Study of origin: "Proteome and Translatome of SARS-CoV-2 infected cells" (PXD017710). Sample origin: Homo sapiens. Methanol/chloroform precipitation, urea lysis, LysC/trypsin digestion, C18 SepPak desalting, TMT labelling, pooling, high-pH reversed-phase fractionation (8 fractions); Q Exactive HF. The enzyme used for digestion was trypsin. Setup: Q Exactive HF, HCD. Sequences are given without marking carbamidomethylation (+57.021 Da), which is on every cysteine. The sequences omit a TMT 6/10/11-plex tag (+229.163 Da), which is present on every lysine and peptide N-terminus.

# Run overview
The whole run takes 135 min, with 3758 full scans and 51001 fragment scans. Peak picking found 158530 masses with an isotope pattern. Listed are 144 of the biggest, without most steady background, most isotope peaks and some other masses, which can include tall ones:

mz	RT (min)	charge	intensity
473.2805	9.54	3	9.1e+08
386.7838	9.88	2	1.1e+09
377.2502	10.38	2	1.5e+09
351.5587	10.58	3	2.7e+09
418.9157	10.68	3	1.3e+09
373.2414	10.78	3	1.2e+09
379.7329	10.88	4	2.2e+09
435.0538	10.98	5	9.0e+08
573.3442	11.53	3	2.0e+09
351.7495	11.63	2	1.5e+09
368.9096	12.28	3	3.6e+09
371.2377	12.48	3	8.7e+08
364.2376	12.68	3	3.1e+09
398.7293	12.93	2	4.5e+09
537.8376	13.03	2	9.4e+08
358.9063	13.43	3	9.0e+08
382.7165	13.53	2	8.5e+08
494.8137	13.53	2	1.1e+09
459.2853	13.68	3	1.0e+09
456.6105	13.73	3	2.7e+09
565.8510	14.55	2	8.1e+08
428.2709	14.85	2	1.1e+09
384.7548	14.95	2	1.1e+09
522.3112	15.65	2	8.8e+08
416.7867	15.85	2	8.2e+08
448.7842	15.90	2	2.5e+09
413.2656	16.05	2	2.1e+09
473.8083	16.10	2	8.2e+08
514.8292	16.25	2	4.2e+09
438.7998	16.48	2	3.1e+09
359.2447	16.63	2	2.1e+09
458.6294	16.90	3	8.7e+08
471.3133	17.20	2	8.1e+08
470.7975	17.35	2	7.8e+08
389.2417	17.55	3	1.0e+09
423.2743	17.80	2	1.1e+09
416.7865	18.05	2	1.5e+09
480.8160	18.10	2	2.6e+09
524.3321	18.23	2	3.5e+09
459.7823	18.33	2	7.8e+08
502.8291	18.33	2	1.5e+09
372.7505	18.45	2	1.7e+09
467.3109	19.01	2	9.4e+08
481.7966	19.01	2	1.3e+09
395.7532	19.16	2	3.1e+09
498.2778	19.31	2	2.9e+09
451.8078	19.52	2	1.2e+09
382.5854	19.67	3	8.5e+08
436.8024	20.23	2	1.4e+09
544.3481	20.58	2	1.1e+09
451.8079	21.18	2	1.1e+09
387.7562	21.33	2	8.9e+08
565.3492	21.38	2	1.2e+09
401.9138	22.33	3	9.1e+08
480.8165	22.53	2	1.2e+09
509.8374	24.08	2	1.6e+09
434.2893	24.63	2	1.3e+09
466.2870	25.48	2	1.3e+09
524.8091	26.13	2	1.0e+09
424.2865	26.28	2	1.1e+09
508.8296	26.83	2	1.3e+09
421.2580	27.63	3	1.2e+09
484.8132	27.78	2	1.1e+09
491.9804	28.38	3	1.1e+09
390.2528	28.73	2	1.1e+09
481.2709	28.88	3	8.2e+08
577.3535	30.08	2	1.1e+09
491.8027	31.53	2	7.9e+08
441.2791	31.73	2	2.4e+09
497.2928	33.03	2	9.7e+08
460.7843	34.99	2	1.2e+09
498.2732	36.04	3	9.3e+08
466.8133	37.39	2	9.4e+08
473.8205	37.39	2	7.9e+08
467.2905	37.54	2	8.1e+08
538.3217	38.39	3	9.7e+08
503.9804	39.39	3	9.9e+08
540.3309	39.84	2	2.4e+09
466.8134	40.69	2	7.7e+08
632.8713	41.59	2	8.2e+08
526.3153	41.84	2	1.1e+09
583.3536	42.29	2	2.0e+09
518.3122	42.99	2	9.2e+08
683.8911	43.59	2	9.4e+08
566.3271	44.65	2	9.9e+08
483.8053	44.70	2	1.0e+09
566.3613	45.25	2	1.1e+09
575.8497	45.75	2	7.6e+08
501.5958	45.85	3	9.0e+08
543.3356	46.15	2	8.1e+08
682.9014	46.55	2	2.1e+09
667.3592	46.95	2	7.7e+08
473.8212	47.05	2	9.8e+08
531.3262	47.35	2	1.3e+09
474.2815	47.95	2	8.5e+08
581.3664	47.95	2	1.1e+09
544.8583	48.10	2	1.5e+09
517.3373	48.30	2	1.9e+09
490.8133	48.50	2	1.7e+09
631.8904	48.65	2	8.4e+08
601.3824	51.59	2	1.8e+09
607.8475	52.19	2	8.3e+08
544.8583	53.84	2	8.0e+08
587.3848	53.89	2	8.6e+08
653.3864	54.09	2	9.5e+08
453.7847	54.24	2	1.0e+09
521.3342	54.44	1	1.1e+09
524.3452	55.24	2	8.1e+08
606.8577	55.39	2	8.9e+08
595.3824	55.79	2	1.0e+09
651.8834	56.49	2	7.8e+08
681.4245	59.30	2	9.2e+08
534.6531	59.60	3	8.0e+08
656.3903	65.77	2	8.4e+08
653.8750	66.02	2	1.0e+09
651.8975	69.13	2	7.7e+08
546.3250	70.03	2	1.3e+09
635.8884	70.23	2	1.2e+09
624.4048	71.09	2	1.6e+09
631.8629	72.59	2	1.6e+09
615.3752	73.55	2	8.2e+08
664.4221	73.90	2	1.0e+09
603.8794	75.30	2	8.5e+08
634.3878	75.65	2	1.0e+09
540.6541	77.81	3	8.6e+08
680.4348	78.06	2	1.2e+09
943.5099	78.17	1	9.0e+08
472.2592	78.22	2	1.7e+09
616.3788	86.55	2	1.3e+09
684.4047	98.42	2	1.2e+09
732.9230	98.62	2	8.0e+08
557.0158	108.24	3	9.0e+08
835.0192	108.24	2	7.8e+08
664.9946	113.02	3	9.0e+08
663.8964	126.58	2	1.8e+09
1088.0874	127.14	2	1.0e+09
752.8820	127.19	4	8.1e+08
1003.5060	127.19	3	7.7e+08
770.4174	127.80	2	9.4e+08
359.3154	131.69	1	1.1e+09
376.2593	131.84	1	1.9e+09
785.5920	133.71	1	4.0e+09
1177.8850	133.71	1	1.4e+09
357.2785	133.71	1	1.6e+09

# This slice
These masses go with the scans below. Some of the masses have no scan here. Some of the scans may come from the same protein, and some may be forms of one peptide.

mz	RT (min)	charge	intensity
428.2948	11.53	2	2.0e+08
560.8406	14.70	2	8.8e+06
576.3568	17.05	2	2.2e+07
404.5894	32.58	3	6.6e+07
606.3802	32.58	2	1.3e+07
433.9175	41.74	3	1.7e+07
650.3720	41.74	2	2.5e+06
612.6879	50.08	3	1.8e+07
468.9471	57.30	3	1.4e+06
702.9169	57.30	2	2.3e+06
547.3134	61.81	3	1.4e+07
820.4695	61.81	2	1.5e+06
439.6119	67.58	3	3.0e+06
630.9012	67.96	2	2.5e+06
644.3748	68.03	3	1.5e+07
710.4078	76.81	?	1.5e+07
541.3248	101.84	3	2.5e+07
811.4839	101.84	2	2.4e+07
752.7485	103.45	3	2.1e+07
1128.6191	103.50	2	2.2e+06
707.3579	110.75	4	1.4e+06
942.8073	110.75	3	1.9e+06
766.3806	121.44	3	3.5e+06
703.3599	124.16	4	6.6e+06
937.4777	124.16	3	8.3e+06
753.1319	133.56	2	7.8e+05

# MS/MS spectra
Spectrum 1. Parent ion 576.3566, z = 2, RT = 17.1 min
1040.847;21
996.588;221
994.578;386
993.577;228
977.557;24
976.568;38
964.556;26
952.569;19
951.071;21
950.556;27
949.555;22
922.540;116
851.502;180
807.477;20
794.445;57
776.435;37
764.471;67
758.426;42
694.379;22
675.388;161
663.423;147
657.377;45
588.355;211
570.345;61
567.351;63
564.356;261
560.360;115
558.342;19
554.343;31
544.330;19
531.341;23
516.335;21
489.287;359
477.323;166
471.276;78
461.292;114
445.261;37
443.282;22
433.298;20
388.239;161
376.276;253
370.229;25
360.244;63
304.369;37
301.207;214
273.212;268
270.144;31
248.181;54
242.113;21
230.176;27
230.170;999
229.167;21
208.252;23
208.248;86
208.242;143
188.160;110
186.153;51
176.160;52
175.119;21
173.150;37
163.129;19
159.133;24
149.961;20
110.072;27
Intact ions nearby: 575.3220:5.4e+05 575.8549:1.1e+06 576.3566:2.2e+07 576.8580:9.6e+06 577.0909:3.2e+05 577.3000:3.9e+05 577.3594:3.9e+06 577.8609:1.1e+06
Assigned peaks: 376.276 (y1); 477.323 (y2); 564.356 (y3); 663.423 (y4); 764.471 (y5); 851.502 (y6); 301.207 (b1); 388.239 (b2); 489.287 (b3); 588.355 (b4); 675.388 (b5); 776.435 (b6); 370.229 (b2-18); 471.276 (b3-18); 570.345 (b4-18); 657.377 (b5-18); 758.426 (b6-18); 273.212 (a1); 360.244 (a2); 461.292 (a3); 560.360 (a4); 567.351 (precursor-18^2); 230.170 (whole tag)
Interpretation: ASTVSTK (high)
From: CLIP-associating protein 1 (CLASP1, Q7Z460)

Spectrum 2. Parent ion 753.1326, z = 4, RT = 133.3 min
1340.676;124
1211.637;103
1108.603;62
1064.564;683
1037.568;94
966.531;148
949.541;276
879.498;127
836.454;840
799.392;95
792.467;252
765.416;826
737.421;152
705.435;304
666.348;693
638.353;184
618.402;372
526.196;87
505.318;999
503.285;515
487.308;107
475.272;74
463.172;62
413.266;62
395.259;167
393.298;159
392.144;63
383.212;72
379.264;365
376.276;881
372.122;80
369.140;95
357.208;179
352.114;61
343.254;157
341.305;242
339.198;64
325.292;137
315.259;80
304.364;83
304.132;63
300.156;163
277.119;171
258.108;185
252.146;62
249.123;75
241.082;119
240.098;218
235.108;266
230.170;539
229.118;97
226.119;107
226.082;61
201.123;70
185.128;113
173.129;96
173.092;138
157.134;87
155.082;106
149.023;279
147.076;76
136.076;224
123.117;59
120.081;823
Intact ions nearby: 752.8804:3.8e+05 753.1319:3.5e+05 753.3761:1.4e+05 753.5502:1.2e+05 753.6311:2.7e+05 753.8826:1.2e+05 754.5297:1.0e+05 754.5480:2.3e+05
Assigned peaks: none made
Interpretation: unknown
Part of the spectrum fits: LCYVALDFEQEMATAASSSSLEK, 4+, precursor 752.88. Ions: 376.276 (y1); 503.285 (b2); 505.318 (y2); 618.402 (y3); 666.348 (b3); 705.435 (y4); 765.416 (b4); 792.467 (y5); 836.454 (b5); 879.498 (y6); 949.541 (b6); 966.531 (y7); 1037.568 (y8); 1064.564 (b7); 1108.603 (y9); 1211.637 (b8); 1340.676 (b9)

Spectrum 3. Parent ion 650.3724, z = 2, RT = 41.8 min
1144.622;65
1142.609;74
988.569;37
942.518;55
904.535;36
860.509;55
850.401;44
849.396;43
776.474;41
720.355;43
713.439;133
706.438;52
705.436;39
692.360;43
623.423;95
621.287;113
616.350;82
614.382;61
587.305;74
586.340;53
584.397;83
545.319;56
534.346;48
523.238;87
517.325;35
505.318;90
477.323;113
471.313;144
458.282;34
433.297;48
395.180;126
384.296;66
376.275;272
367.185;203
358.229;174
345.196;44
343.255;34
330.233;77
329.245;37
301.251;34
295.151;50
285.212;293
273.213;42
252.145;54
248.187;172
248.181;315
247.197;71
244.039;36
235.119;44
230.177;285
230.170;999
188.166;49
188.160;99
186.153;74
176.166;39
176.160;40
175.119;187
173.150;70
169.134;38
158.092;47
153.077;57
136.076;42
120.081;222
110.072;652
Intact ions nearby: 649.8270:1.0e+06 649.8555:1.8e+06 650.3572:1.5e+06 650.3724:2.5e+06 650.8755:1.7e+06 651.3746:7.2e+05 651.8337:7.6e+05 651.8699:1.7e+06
Assigned peaks: 175.119 (y1); 587.305 (y4); 942.518 (y7); 358.229 (b1); 471.313 (b2); 584.397 (b3); 713.439 (b4); 860.509 (b5); 988.569 (b6); 158.092 (y1-17); 295.151 (y2-17); 330.233 (a1); 110.072 (imm(H)); 120.081 (imm(F)); 230.170 (whole tag)
Interpretation: QLIEFQHR (high)
From: Protein Hook homolog 1 (HOOK1, Q9UJC3)

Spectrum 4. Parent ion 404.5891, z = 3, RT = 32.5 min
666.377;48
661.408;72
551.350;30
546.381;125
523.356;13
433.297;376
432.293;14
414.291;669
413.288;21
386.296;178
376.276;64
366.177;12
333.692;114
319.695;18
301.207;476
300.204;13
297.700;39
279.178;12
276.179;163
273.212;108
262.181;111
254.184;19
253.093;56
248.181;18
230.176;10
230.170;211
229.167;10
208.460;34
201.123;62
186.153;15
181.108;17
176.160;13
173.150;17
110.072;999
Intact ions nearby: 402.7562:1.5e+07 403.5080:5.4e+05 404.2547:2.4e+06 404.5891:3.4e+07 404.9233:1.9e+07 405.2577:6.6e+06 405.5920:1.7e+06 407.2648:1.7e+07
Assigned peaks: 376.276 (y1); 433.297 (y2); 546.381 (y3); 661.408 (y4); 301.207 (b1); 414.291 (b2); 551.350 (b3); 276.179 (b3^2); 666.377 (b4); 333.692 (b4^2); 273.212 (a1); 386.296 (a2); 523.356 (a3); 253.093 (int. HD); 366.177 (int. IHD); 110.072 (imm(H)); 230.170 (whole tag)
Interpretation: AIHDLGK (high)
From: Protein HTATIP2 (HTATIP2, Q9BUP3)

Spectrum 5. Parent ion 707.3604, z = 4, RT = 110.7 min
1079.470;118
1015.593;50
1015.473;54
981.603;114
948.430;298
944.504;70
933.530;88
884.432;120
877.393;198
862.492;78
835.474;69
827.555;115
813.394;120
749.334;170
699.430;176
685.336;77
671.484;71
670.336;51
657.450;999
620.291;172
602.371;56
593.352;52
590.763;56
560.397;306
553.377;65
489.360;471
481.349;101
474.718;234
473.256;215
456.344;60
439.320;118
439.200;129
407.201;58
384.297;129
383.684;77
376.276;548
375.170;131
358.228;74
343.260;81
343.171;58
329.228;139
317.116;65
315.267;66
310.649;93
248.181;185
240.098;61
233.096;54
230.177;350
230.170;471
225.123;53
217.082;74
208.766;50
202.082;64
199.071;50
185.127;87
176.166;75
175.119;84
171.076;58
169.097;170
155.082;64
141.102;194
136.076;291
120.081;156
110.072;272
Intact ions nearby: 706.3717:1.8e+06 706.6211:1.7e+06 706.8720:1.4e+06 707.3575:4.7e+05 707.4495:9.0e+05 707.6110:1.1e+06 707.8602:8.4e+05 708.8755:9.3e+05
Assigned peaks: 376.276 (y1); 489.360 (y2); 560.397 (y3); 657.450 (y4); 329.228 (y4^2); 827.555 (y6); 358.228 (b1); 473.256 (b2); 620.291 (b3); 749.334 (b4); 877.393 (b5); 948.430 (b6); 1079.470 (b7); 685.336 (b4-64); 813.394 (b5-64); 884.432 (b6-64); 1015.473 (b7-64); 141.102 (int. PA-28); 169.097 (int. PA); 185.127 (int. AL); 199.071 (int. SE-18); 202.082 (int. NS); 217.082 (int. SE); 233.096 (int. MT); 230.170 (whole tag)
Interpretation: QDM[+15.9949]EQAMTSSEMANSLGLPALK (high)
From: ADP-ribosylation factor-like protein 1 (ARL1, P40616)

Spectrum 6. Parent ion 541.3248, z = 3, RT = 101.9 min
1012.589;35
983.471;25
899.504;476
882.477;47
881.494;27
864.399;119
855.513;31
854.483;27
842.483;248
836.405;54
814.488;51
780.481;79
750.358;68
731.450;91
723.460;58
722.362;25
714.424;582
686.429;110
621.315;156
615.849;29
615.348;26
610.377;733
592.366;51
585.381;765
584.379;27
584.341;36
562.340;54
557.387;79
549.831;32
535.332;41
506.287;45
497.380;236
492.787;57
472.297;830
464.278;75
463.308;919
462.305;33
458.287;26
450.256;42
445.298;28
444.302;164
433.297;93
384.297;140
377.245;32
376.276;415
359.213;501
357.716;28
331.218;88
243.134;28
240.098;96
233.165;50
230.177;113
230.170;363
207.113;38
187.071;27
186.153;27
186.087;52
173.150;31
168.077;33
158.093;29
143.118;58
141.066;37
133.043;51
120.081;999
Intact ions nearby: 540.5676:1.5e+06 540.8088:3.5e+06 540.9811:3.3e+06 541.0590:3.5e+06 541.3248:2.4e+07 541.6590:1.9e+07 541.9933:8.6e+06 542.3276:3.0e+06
Assigned peaks: 376.276 (y1); 463.308 (y2); 610.377 (y3); 723.460 (y4); 780.481 (y5); 359.213 (b1); 472.297 (b2); 585.381 (b3); 714.424 (b4); 842.483 (b5); 899.504 (b6); 1012.589 (b7); 445.298 (y2-18); 592.366 (y3-18); 881.494 (b6-18); 882.477 (b6-17); 331.218 (a1); 444.302 (a2); 557.387 (a3); 686.429 (a4); 814.488 (a5); 158.093 (int. QG-28); 186.087 (int. QG); 243.134 (int. LE); 120.081 (imm(F)); 230.170 (whole tag)
Interpretation: EILEQGLFSK (high)
From: Protein HTATIP2 (HTATIP2, Q9BUP3)

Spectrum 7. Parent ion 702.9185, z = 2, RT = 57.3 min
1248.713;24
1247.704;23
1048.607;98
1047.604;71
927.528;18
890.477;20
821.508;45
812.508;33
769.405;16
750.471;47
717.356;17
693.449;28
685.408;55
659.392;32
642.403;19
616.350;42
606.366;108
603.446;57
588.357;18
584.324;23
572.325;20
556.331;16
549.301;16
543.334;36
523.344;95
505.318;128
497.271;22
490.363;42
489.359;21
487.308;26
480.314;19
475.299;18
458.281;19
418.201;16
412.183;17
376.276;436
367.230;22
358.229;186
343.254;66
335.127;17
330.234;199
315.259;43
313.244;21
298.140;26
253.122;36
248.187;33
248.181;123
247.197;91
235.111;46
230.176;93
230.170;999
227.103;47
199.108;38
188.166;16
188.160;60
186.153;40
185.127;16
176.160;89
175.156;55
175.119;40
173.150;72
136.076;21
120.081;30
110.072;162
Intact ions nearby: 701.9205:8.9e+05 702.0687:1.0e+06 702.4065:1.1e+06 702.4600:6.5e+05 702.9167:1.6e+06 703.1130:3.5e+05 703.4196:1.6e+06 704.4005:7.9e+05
Assigned peaks: 376.276 (y1); 523.344 (y2); 693.449 (y4); 750.471 (y5); 821.508 (y6); 1047.604 (y8); 358.229 (b1); 584.324 (b3); 769.405 (b6); 367.230 (y5-17^2); 330.234 (a1); 556.331 (a3); 298.140 (int. PEA); 412.183 (int. PEAGG); 120.081 (imm(F)); 230.170 (whole tag)
Interpretation: QPEAGGIFK (high)
From: Regucalcin (RGN, Q15493)

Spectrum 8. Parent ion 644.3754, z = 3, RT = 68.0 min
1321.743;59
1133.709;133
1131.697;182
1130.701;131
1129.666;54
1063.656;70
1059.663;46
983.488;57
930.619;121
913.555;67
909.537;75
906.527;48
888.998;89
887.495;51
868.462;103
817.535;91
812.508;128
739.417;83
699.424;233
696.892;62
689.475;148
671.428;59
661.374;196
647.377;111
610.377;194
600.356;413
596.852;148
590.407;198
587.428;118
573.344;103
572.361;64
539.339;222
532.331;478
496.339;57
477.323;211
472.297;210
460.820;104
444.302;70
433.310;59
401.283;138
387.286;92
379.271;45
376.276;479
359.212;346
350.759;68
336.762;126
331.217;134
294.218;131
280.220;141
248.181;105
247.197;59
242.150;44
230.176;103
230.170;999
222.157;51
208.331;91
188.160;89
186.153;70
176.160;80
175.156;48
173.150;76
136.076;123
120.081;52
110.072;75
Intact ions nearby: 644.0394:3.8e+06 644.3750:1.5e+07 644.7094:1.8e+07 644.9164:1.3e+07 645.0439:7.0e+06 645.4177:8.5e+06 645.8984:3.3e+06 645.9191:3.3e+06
Assigned peaks: 376.276 (y1); 539.339 (y2); 610.377 (y3); 739.417 (y4); 868.462 (y5); 983.488 (y6); 587.428 (b1); 294.218 (b1^2); 350.759 (b2^2); 401.283 (b3^2); 1063.656 (b5); 532.331 (b5^2); 596.852 (b6^2); 1321.743 (b7); 661.374 (b7^2); 696.892 (b8^2); 930.619 (b4-18); 120.081 (imm(F)); 136.076 (imm(Y)); 230.170 (whole tag)
Interpretation: KLTFDEEAYK (high)
From: Protein HTATIP2 (HTATIP2, Q9BUP3)
Another precursor seems to contribute: ELQVLTK, 2+, precursor 644.92. Ions: 472.297 (b2); 477.323 (y2); 590.407 (y3); 600.356 (b3); 689.475 (y4); 699.424 (b4); 812.508 (b5); 817.535 (y5); 913.555 (b6)

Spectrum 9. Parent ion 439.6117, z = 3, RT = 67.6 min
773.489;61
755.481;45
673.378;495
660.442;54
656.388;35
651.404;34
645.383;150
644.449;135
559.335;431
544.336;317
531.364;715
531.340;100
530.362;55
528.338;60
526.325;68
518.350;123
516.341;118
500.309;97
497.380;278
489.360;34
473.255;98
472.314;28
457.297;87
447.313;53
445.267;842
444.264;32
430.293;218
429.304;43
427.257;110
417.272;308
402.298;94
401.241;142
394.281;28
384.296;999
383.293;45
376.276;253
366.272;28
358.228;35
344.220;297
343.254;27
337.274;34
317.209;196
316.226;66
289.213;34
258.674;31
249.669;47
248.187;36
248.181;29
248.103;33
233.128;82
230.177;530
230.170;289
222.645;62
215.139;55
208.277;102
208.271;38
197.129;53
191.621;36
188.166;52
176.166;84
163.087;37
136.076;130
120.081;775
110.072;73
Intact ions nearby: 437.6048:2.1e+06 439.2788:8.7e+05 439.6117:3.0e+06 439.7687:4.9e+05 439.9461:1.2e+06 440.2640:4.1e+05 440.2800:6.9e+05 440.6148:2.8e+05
Assigned peaks: 376.276 (y1); 358.228 (y4^2); 343.254 (b1); 430.293 (b2); 402.298 (a2); 230.170 (whole tag)
Interpretation: LSATLPEK (low)
From: Ethanolamine-phosphate phospho-lyase (ETNPPL, Q8TBG4), if the peptide is right

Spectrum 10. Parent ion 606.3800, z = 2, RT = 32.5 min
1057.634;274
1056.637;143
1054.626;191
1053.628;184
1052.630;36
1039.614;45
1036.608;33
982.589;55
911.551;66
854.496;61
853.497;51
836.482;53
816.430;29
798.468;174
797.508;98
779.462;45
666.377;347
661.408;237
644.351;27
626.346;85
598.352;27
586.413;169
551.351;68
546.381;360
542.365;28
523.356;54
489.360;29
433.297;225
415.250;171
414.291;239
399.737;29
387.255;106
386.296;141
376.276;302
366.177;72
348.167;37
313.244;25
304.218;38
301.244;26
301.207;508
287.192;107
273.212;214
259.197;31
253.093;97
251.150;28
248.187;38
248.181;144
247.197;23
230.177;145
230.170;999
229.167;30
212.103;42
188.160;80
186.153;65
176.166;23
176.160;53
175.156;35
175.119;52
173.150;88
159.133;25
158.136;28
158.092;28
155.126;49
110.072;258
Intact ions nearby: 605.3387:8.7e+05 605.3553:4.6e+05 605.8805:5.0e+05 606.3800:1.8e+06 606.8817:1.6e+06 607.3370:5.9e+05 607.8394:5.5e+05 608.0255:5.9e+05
The same neutral mass as scan 4, in a different charge state and at about the same time. The peaks in common include that scan's b1, b2, b3, b4, y1, y2, y3 and y4.
Assigned peaks: 376.276 (y1); 433.297 (y2); 546.381 (y3); 661.408 (y4); 798.468 (y5); 399.737 (y5^2); 911.551 (y6); 301.207 (b1); 414.291 (b2); 551.351 (b3); 666.377 (b4); 779.462 (b5); 836.482 (b6); 273.212 (a1); 386.296 (a2); 523.356 (a3); 251.150 (int. IH); 253.093 (int. HD); 366.177 (int. IHD); 110.072 (imm(H)); 230.170 (whole tag)
Interpretation: AIHDLGK (high)
From: Protein HTATIP2 (HTATIP2, Q9BUP3)

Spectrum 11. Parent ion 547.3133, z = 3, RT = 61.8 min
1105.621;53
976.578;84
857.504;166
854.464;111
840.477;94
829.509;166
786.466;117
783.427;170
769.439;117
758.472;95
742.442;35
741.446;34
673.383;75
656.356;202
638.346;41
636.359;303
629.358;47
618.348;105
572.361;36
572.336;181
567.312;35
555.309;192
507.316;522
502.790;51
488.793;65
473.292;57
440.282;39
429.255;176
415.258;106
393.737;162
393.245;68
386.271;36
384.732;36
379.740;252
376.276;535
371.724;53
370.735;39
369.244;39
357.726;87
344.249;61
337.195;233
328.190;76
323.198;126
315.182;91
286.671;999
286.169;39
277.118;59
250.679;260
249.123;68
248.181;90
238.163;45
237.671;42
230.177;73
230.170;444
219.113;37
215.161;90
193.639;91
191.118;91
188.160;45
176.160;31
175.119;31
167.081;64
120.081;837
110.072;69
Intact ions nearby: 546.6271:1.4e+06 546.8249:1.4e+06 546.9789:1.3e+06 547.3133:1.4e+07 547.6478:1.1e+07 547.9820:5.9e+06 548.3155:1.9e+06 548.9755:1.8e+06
Assigned peaks: 376.276 (y1); 507.316 (y2); 636.359 (y3); 783.427 (y4); 854.464 (y5); 386.271 (b1); 193.639 (b1^2); 572.336 (b3); 286.671 (b3^2); 673.383 (b4); 337.195 (b4^2); 786.466 (b5); 393.737 (b5^2); 857.504 (b6); 429.255 (b6^2); 502.790 (b7^2); 567.312 (b8^2); 618.348 (y3-18); 440.282 (b2-17); 555.309 (b3-17); 656.356 (b4-17); 328.190 (b4-18^2); 769.439 (b5-17); 384.732 (b5-18^2); 840.477 (b6-17); 758.472 (a5); 829.509 (a6); 191.118 (int. AF-28); 219.113 (int. AF); 249.123 (int. FE-28); 277.118 (int. FE); 120.081 (imm(F)); 230.170 (whole tag)
Interpretation: RADTLAFEMK (high)
From: Protein Hook homolog 1 (HOOK1, Q9UJC3)

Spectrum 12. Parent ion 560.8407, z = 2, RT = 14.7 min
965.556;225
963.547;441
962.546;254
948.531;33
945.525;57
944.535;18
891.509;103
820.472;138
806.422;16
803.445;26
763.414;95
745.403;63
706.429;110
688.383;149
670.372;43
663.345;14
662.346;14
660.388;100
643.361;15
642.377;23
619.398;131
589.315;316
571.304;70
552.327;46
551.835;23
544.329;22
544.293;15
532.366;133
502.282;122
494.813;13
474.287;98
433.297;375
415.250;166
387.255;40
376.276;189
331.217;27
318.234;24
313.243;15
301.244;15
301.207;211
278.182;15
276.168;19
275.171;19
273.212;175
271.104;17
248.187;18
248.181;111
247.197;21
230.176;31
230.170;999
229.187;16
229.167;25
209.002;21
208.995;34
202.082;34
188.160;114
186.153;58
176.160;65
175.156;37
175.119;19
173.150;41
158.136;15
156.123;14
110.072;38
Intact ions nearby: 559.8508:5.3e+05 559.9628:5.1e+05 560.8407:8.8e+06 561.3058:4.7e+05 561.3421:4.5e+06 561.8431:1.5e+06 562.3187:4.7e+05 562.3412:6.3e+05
Assigned peaks: 376.276 (y1); 433.297 (y2); 532.366 (y3); 619.398 (y4); 706.429 (y5); 820.472 (y6); 301.207 (b1); 415.250 (b2); 502.282 (b3); 589.315 (b4); 688.383 (b5); 745.403 (b6); 803.445 (y6-17); 571.304 (b4-18); 670.372 (b5-18); 273.212 (a1); 387.255 (a2); 474.287 (a3); 660.388 (a5); 551.835 (precursor-18^2); 552.327 (precursor-17^2); 202.082 (int. NS); 230.170 (whole tag)
Interpretation: ANSSVGK (high)
From: Pre-mRNA 3'-end-processing factor FIP1 (FIP1L1, Q6UN15)

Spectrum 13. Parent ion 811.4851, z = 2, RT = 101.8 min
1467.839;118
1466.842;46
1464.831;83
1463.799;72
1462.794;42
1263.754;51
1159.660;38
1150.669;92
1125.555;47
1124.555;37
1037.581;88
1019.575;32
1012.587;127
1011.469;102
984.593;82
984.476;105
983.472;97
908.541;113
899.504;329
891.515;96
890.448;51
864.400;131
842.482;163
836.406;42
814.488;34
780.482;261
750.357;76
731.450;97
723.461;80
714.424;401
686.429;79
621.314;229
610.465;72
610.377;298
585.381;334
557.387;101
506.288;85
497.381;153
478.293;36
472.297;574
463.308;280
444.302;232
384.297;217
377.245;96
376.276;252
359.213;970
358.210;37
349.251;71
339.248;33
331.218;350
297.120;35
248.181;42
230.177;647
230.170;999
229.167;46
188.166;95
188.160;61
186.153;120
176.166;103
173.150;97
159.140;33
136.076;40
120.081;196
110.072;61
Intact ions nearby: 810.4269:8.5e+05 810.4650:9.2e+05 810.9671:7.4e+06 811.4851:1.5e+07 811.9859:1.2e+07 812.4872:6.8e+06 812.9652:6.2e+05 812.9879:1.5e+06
Same neutral mass as scan 6, in a different charge state and at about the same time. Shared peaks include scan 6's b5, b6, b7, y1, y2, y3, y4 and y5.
Assigned peaks: 376.276 (y1); 463.308 (y2); 610.377 (y3); 723.461 (y4); 780.482 (y5); 908.541 (y6); 1037.581 (y7); 1150.669 (y8); 1263.754 (y9); 359.213 (b1); 472.297 (b2); 585.381 (b3); 714.424 (b4); 842.482 (b5); 899.504 (b6); 1012.587 (b7); 1159.660 (b8); 891.515 (y6-17); 1019.575 (y7-18); 331.218 (a1); 444.302 (a2); 557.387 (a3); 686.429 (a4); 814.488 (a5); 984.593 (a7); 120.081 (imm(F)); 230.170 (whole tag)
Interpretation: EILEQGLFSK (high)
From: Protein HTATIP2 (HTATIP2, Q9BUP3)

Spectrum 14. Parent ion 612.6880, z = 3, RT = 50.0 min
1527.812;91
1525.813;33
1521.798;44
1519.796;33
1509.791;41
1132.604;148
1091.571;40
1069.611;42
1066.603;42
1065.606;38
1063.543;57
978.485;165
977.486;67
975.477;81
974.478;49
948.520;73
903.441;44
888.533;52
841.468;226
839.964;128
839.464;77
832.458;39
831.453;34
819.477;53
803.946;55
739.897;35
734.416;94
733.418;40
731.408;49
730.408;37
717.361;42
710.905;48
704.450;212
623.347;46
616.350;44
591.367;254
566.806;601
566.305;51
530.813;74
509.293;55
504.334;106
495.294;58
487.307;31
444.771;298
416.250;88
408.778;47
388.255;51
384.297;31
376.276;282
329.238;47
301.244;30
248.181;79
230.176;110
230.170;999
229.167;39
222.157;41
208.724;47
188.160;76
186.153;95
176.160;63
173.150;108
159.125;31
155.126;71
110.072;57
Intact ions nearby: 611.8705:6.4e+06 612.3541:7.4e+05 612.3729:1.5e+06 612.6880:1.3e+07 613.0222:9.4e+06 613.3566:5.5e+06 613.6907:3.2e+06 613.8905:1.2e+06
Assigned peaks: 376.276 (y1); 504.334 (y2); 591.367 (y3); 704.450 (y4); 819.477 (y5); 948.520 (y6); 1063.543 (y7); 710.905 (y8^2); 416.250 (b1); 888.533 (b3); 444.771 (b3^2); 509.293 (b4^2); 1132.604 (b5); 566.806 (b5^2); 623.347 (b6^2); 487.307 (y2-17); 388.255 (a1); 717.361 (int. KDED); 230.170 (whole tag)
Interpretation: WKDEDISQK (high)
From: Holocytochrome c-type synthase (HCCS, P53701)

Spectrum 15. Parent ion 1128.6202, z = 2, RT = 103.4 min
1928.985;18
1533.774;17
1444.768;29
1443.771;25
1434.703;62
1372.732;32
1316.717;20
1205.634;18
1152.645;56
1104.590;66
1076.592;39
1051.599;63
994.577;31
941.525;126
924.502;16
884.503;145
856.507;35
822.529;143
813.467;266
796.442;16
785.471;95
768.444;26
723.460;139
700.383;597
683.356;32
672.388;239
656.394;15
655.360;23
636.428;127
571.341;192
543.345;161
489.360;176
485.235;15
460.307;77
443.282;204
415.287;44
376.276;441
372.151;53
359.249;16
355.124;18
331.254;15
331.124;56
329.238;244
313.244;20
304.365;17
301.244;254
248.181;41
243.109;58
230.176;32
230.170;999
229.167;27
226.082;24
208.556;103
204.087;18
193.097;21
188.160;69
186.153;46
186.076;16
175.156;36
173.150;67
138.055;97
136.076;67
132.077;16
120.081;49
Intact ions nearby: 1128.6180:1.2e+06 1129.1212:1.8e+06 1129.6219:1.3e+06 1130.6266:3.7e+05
Assigned peaks: 376.276 (y1); 489.360 (y2); 636.428 (y3); 723.460 (y4); 822.529 (y5); 994.577 (y7); 1051.599 (y8); 1152.645 (y9); 1372.732 (y11); 1443.771 (y12); 329.238 (b1); 443.282 (b2); 571.341 (b3); 700.383 (b4); 813.467 (b5); 884.503 (b6); 941.525 (b7); 1104.590 (b8); 1205.634 (b9); 1434.703 (b12); 1533.774 (b13); 359.249 (y1-17); 683.356 (b4-17); 796.442 (b5-17); 924.502 (b7-17); 301.244 (a1); 415.287 (a2); 543.345 (a3); 672.388 (a4); 785.471 (a5); 856.507 (a6); 1076.592 (a8); 243.109 (int. NQ); 331.124 (int. TGGD); 372.151 (int. NQE); 485.235 (int. NQEL); 120.081 (imm(F)); 136.076 (imm(Y)); 230.170 (whole tag); 1444.768 (y12 isotope)
Interpretation: VNQELAGYTGGDVSFIK (high)
From: Sorting and assembly machinery component 50 homolog (SAMM50, Q9Y512)

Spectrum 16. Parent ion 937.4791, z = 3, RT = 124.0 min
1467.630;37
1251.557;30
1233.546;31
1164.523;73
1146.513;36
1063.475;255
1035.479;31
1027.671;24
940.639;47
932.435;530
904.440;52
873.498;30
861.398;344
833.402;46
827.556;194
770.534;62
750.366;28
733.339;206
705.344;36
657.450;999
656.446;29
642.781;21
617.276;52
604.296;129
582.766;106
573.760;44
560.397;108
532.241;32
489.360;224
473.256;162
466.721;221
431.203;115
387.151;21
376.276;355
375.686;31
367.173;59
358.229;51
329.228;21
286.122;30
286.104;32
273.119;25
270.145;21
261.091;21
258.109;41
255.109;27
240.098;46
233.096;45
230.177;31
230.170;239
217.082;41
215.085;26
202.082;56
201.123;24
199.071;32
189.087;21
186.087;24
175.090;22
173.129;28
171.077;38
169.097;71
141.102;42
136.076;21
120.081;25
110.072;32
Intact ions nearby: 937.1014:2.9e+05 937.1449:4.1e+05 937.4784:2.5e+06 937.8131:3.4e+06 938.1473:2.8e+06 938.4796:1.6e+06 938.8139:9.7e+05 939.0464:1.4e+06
Compared with scan 5, the neutral mass is about 16.00 Da lighter. Shared peaks include that scan's b1, b2, y1, y2, y3, y4, y4^2 and y6. Shifted by that mass: that scan's b3 to 604.296, b4 to 733.339, b5 to 861.398, b6 to 932.435, b7 to 1063.475.
Assigned peaks: 376.276 (y1); 489.360 (y2); 560.397 (y3); 657.450 (y4); 329.228 (y4^2); 770.534 (y5); 827.556 (y6); 940.639 (y7); 1027.671 (y8); 358.229 (b1); 473.256 (b2); 604.296 (b3); 733.339 (b4); 861.398 (b5); 932.435 (b6); 1063.475 (b7); 1164.523 (b8); 1251.557 (b9); 1467.630 (b11); 1146.513 (b8-18); 1233.546 (b9-18); 705.344 (a4); 833.402 (a5); 904.440 (a6); 1035.479 (a7); 141.102 (int. PA-28); 169.097 (int. PA); 171.077 (int. TS-18); 173.129 (int. SL-28); 186.087 (int. AN); 189.087 (int. TS); 199.071 (int. SE-18); 201.123 (int. SL); 202.082 (int. NS); 215.085 (int. MT-18); 217.082 (int. SE); 233.096 (int. MT); 240.098 (int. EQ-18); 255.109 (int. ANS-18); 258.109 (int. EQ); 261.091 (int. ME); 273.119 (int. ANS); 230.170 (whole tag)
Interpretation: QDMEQAMTSSEMANSLGLPALK (high)
From: ADP-ribosylation factor-like protein 1 (ARL1, P40616)

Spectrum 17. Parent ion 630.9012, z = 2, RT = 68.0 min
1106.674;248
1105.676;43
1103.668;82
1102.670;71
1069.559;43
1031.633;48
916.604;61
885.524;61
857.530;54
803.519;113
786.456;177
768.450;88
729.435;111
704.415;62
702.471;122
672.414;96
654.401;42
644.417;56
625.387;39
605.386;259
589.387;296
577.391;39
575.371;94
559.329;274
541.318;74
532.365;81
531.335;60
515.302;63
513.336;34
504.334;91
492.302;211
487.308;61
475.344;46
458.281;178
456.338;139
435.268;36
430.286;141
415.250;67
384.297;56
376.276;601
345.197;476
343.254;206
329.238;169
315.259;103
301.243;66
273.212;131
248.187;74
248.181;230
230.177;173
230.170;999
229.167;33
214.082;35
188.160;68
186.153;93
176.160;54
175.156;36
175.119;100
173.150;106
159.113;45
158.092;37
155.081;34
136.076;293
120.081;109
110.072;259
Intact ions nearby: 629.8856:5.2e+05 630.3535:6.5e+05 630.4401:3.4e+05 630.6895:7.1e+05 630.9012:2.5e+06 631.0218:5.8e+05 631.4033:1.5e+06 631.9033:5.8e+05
Assigned peaks: 376.276 (y1); 475.344 (y2); 532.365 (y3); 589.387 (y4); 702.471 (y5); 803.519 (y6); 916.604 (y7); 345.197 (b1); 458.281 (b2); 559.329 (b3); 672.414 (b4); 729.435 (b5); 786.456 (b6); 885.524 (b7); 541.318 (b3-18); 654.401 (b4-18); 768.450 (b6-18); 430.286 (a2); 531.335 (a3); 644.417 (a4); 857.530 (a7); 230.170 (whole tag)
Interpretation: DLTLGGVK (high)
From: DNA-directed RNA polymerase III subunit RPC4 (POLR3D, P05423)

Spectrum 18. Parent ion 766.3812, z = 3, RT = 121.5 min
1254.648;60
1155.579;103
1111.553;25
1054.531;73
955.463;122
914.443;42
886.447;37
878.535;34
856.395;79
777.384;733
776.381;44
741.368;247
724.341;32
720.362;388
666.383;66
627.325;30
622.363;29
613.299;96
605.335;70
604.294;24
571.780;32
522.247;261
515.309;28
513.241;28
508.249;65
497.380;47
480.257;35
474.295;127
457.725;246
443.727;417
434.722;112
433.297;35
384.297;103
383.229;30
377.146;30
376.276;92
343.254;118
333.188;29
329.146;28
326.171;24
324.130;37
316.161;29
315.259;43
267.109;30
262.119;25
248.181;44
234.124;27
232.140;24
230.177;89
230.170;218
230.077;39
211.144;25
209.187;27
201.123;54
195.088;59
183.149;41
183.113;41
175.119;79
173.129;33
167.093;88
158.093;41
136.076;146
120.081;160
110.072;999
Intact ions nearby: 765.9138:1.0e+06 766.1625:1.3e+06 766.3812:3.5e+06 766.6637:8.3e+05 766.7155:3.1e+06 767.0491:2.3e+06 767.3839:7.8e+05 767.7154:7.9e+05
Assigned peaks: 175.119 (y1); 232.140 (y2); 333.188 (y3); 480.257 (y4); 627.325 (y5); 741.368 (y6); 856.395 (y7); 955.463 (y8); 1054.531 (y9); 1155.579 (y10); 1254.648 (y11); 343.254 (b1); 474.295 (b2); 605.335 (b3); 720.362 (b4); 777.384 (b5); 914.443 (b6); 457.725 (b6^2); 522.247 (b7^2); 571.780 (b8^2); 158.093 (y1-17); 316.161 (y3-17); 724.341 (y6-17); 513.241 (b7-18^2); 613.299 (b9-18^2); 315.259 (a1); 886.447 (a6); 167.093 (int. GH-28); 173.129 (int. VT-28); 183.113 (int. VT-18); 195.088 (int. GH); 201.123 (int. VT); 230.077 (int. DN); 234.124 (int. NF-28); 262.119 (int. NF); 267.109 (int. HE); 324.130 (int. GHE); 329.146 (int. VDN); 377.146 (int. DNF); 110.072 (imm(H)); 120.081 (imm(F)); 230.170 (whole tag)
Interpretation: LMMDGHEVTVVDNFFTGR (high)
From: UDP-glucuronic acid decarboxylase 1 (UXS1, Q8NBZ7)

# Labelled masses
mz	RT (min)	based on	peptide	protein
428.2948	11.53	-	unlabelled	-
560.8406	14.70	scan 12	ANSSVGK	FIP1L1
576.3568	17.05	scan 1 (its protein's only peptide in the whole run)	ASTVSTK	CLASP1 (rests on one peptide)
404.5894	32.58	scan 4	AIHDLGK	HTATIP2
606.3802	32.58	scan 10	AIHDLGK	HTATIP2
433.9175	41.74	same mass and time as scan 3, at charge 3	QLIEFQHR	HOOK1
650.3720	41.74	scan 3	QLIEFQHR	HOOK1
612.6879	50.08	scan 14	WKDEDISQK	HCCS
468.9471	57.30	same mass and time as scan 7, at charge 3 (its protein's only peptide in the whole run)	QPEAGGIFK	RGN (rests on one peptide)
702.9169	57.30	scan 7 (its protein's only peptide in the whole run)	QPEAGGIFK	RGN (rests on one peptide)
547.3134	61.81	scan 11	RADTLAFEMK	HOOK1
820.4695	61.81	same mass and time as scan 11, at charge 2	RADTLAFEMK	HOOK1
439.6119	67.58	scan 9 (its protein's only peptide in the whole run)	LSATLPEK (uncertain)	ETNPPL, if the peptide is right (rests on one peptide)
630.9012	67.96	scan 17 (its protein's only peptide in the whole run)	DLTLGGVK	POLR3D (rests on one peptide)
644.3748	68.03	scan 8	KLTFDEEAYK	HTATIP2
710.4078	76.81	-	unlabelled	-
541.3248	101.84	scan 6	EILEQGLFSK	HTATIP2
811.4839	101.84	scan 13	EILEQGLFSK	HTATIP2
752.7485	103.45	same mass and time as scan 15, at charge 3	VNQELAGYTGGDVSFIK	SAMM50
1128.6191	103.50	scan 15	VNQELAGYTGGDVSFIK	SAMM50
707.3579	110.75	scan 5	QDM[+15.9949]EQAMTSSEMANSLGLPALK	ARL1
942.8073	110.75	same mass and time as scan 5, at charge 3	QDM[+15.9949]EQAMTSSEMANSLGLPALK	ARL1
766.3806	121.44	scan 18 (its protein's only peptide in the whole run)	LMMDGHEVTVVDNFFTGR	UXS1 (rests on one peptide)
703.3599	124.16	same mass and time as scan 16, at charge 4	QDMEQAMTSSEMANSLGLPALK	ARL1
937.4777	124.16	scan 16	QDMEQAMTSSEMANSLGLPALK	ARL1
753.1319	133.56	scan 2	unlabelled	-

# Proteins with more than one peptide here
- Scans 3 and 11: 2 peptides of Protein Hook homolog 1 (HOOK1, Q9UJC3). These scans cover residues 281-288 and 391-400 of its 728 residues.
- Scans 4, 6, 8, 10 and 13: 3 peptides of Protein HTATIP2 (HTATIP2, Q9BUP3). These scans cover residues 37-46, 54-63 and 229-235 of its 242 residues.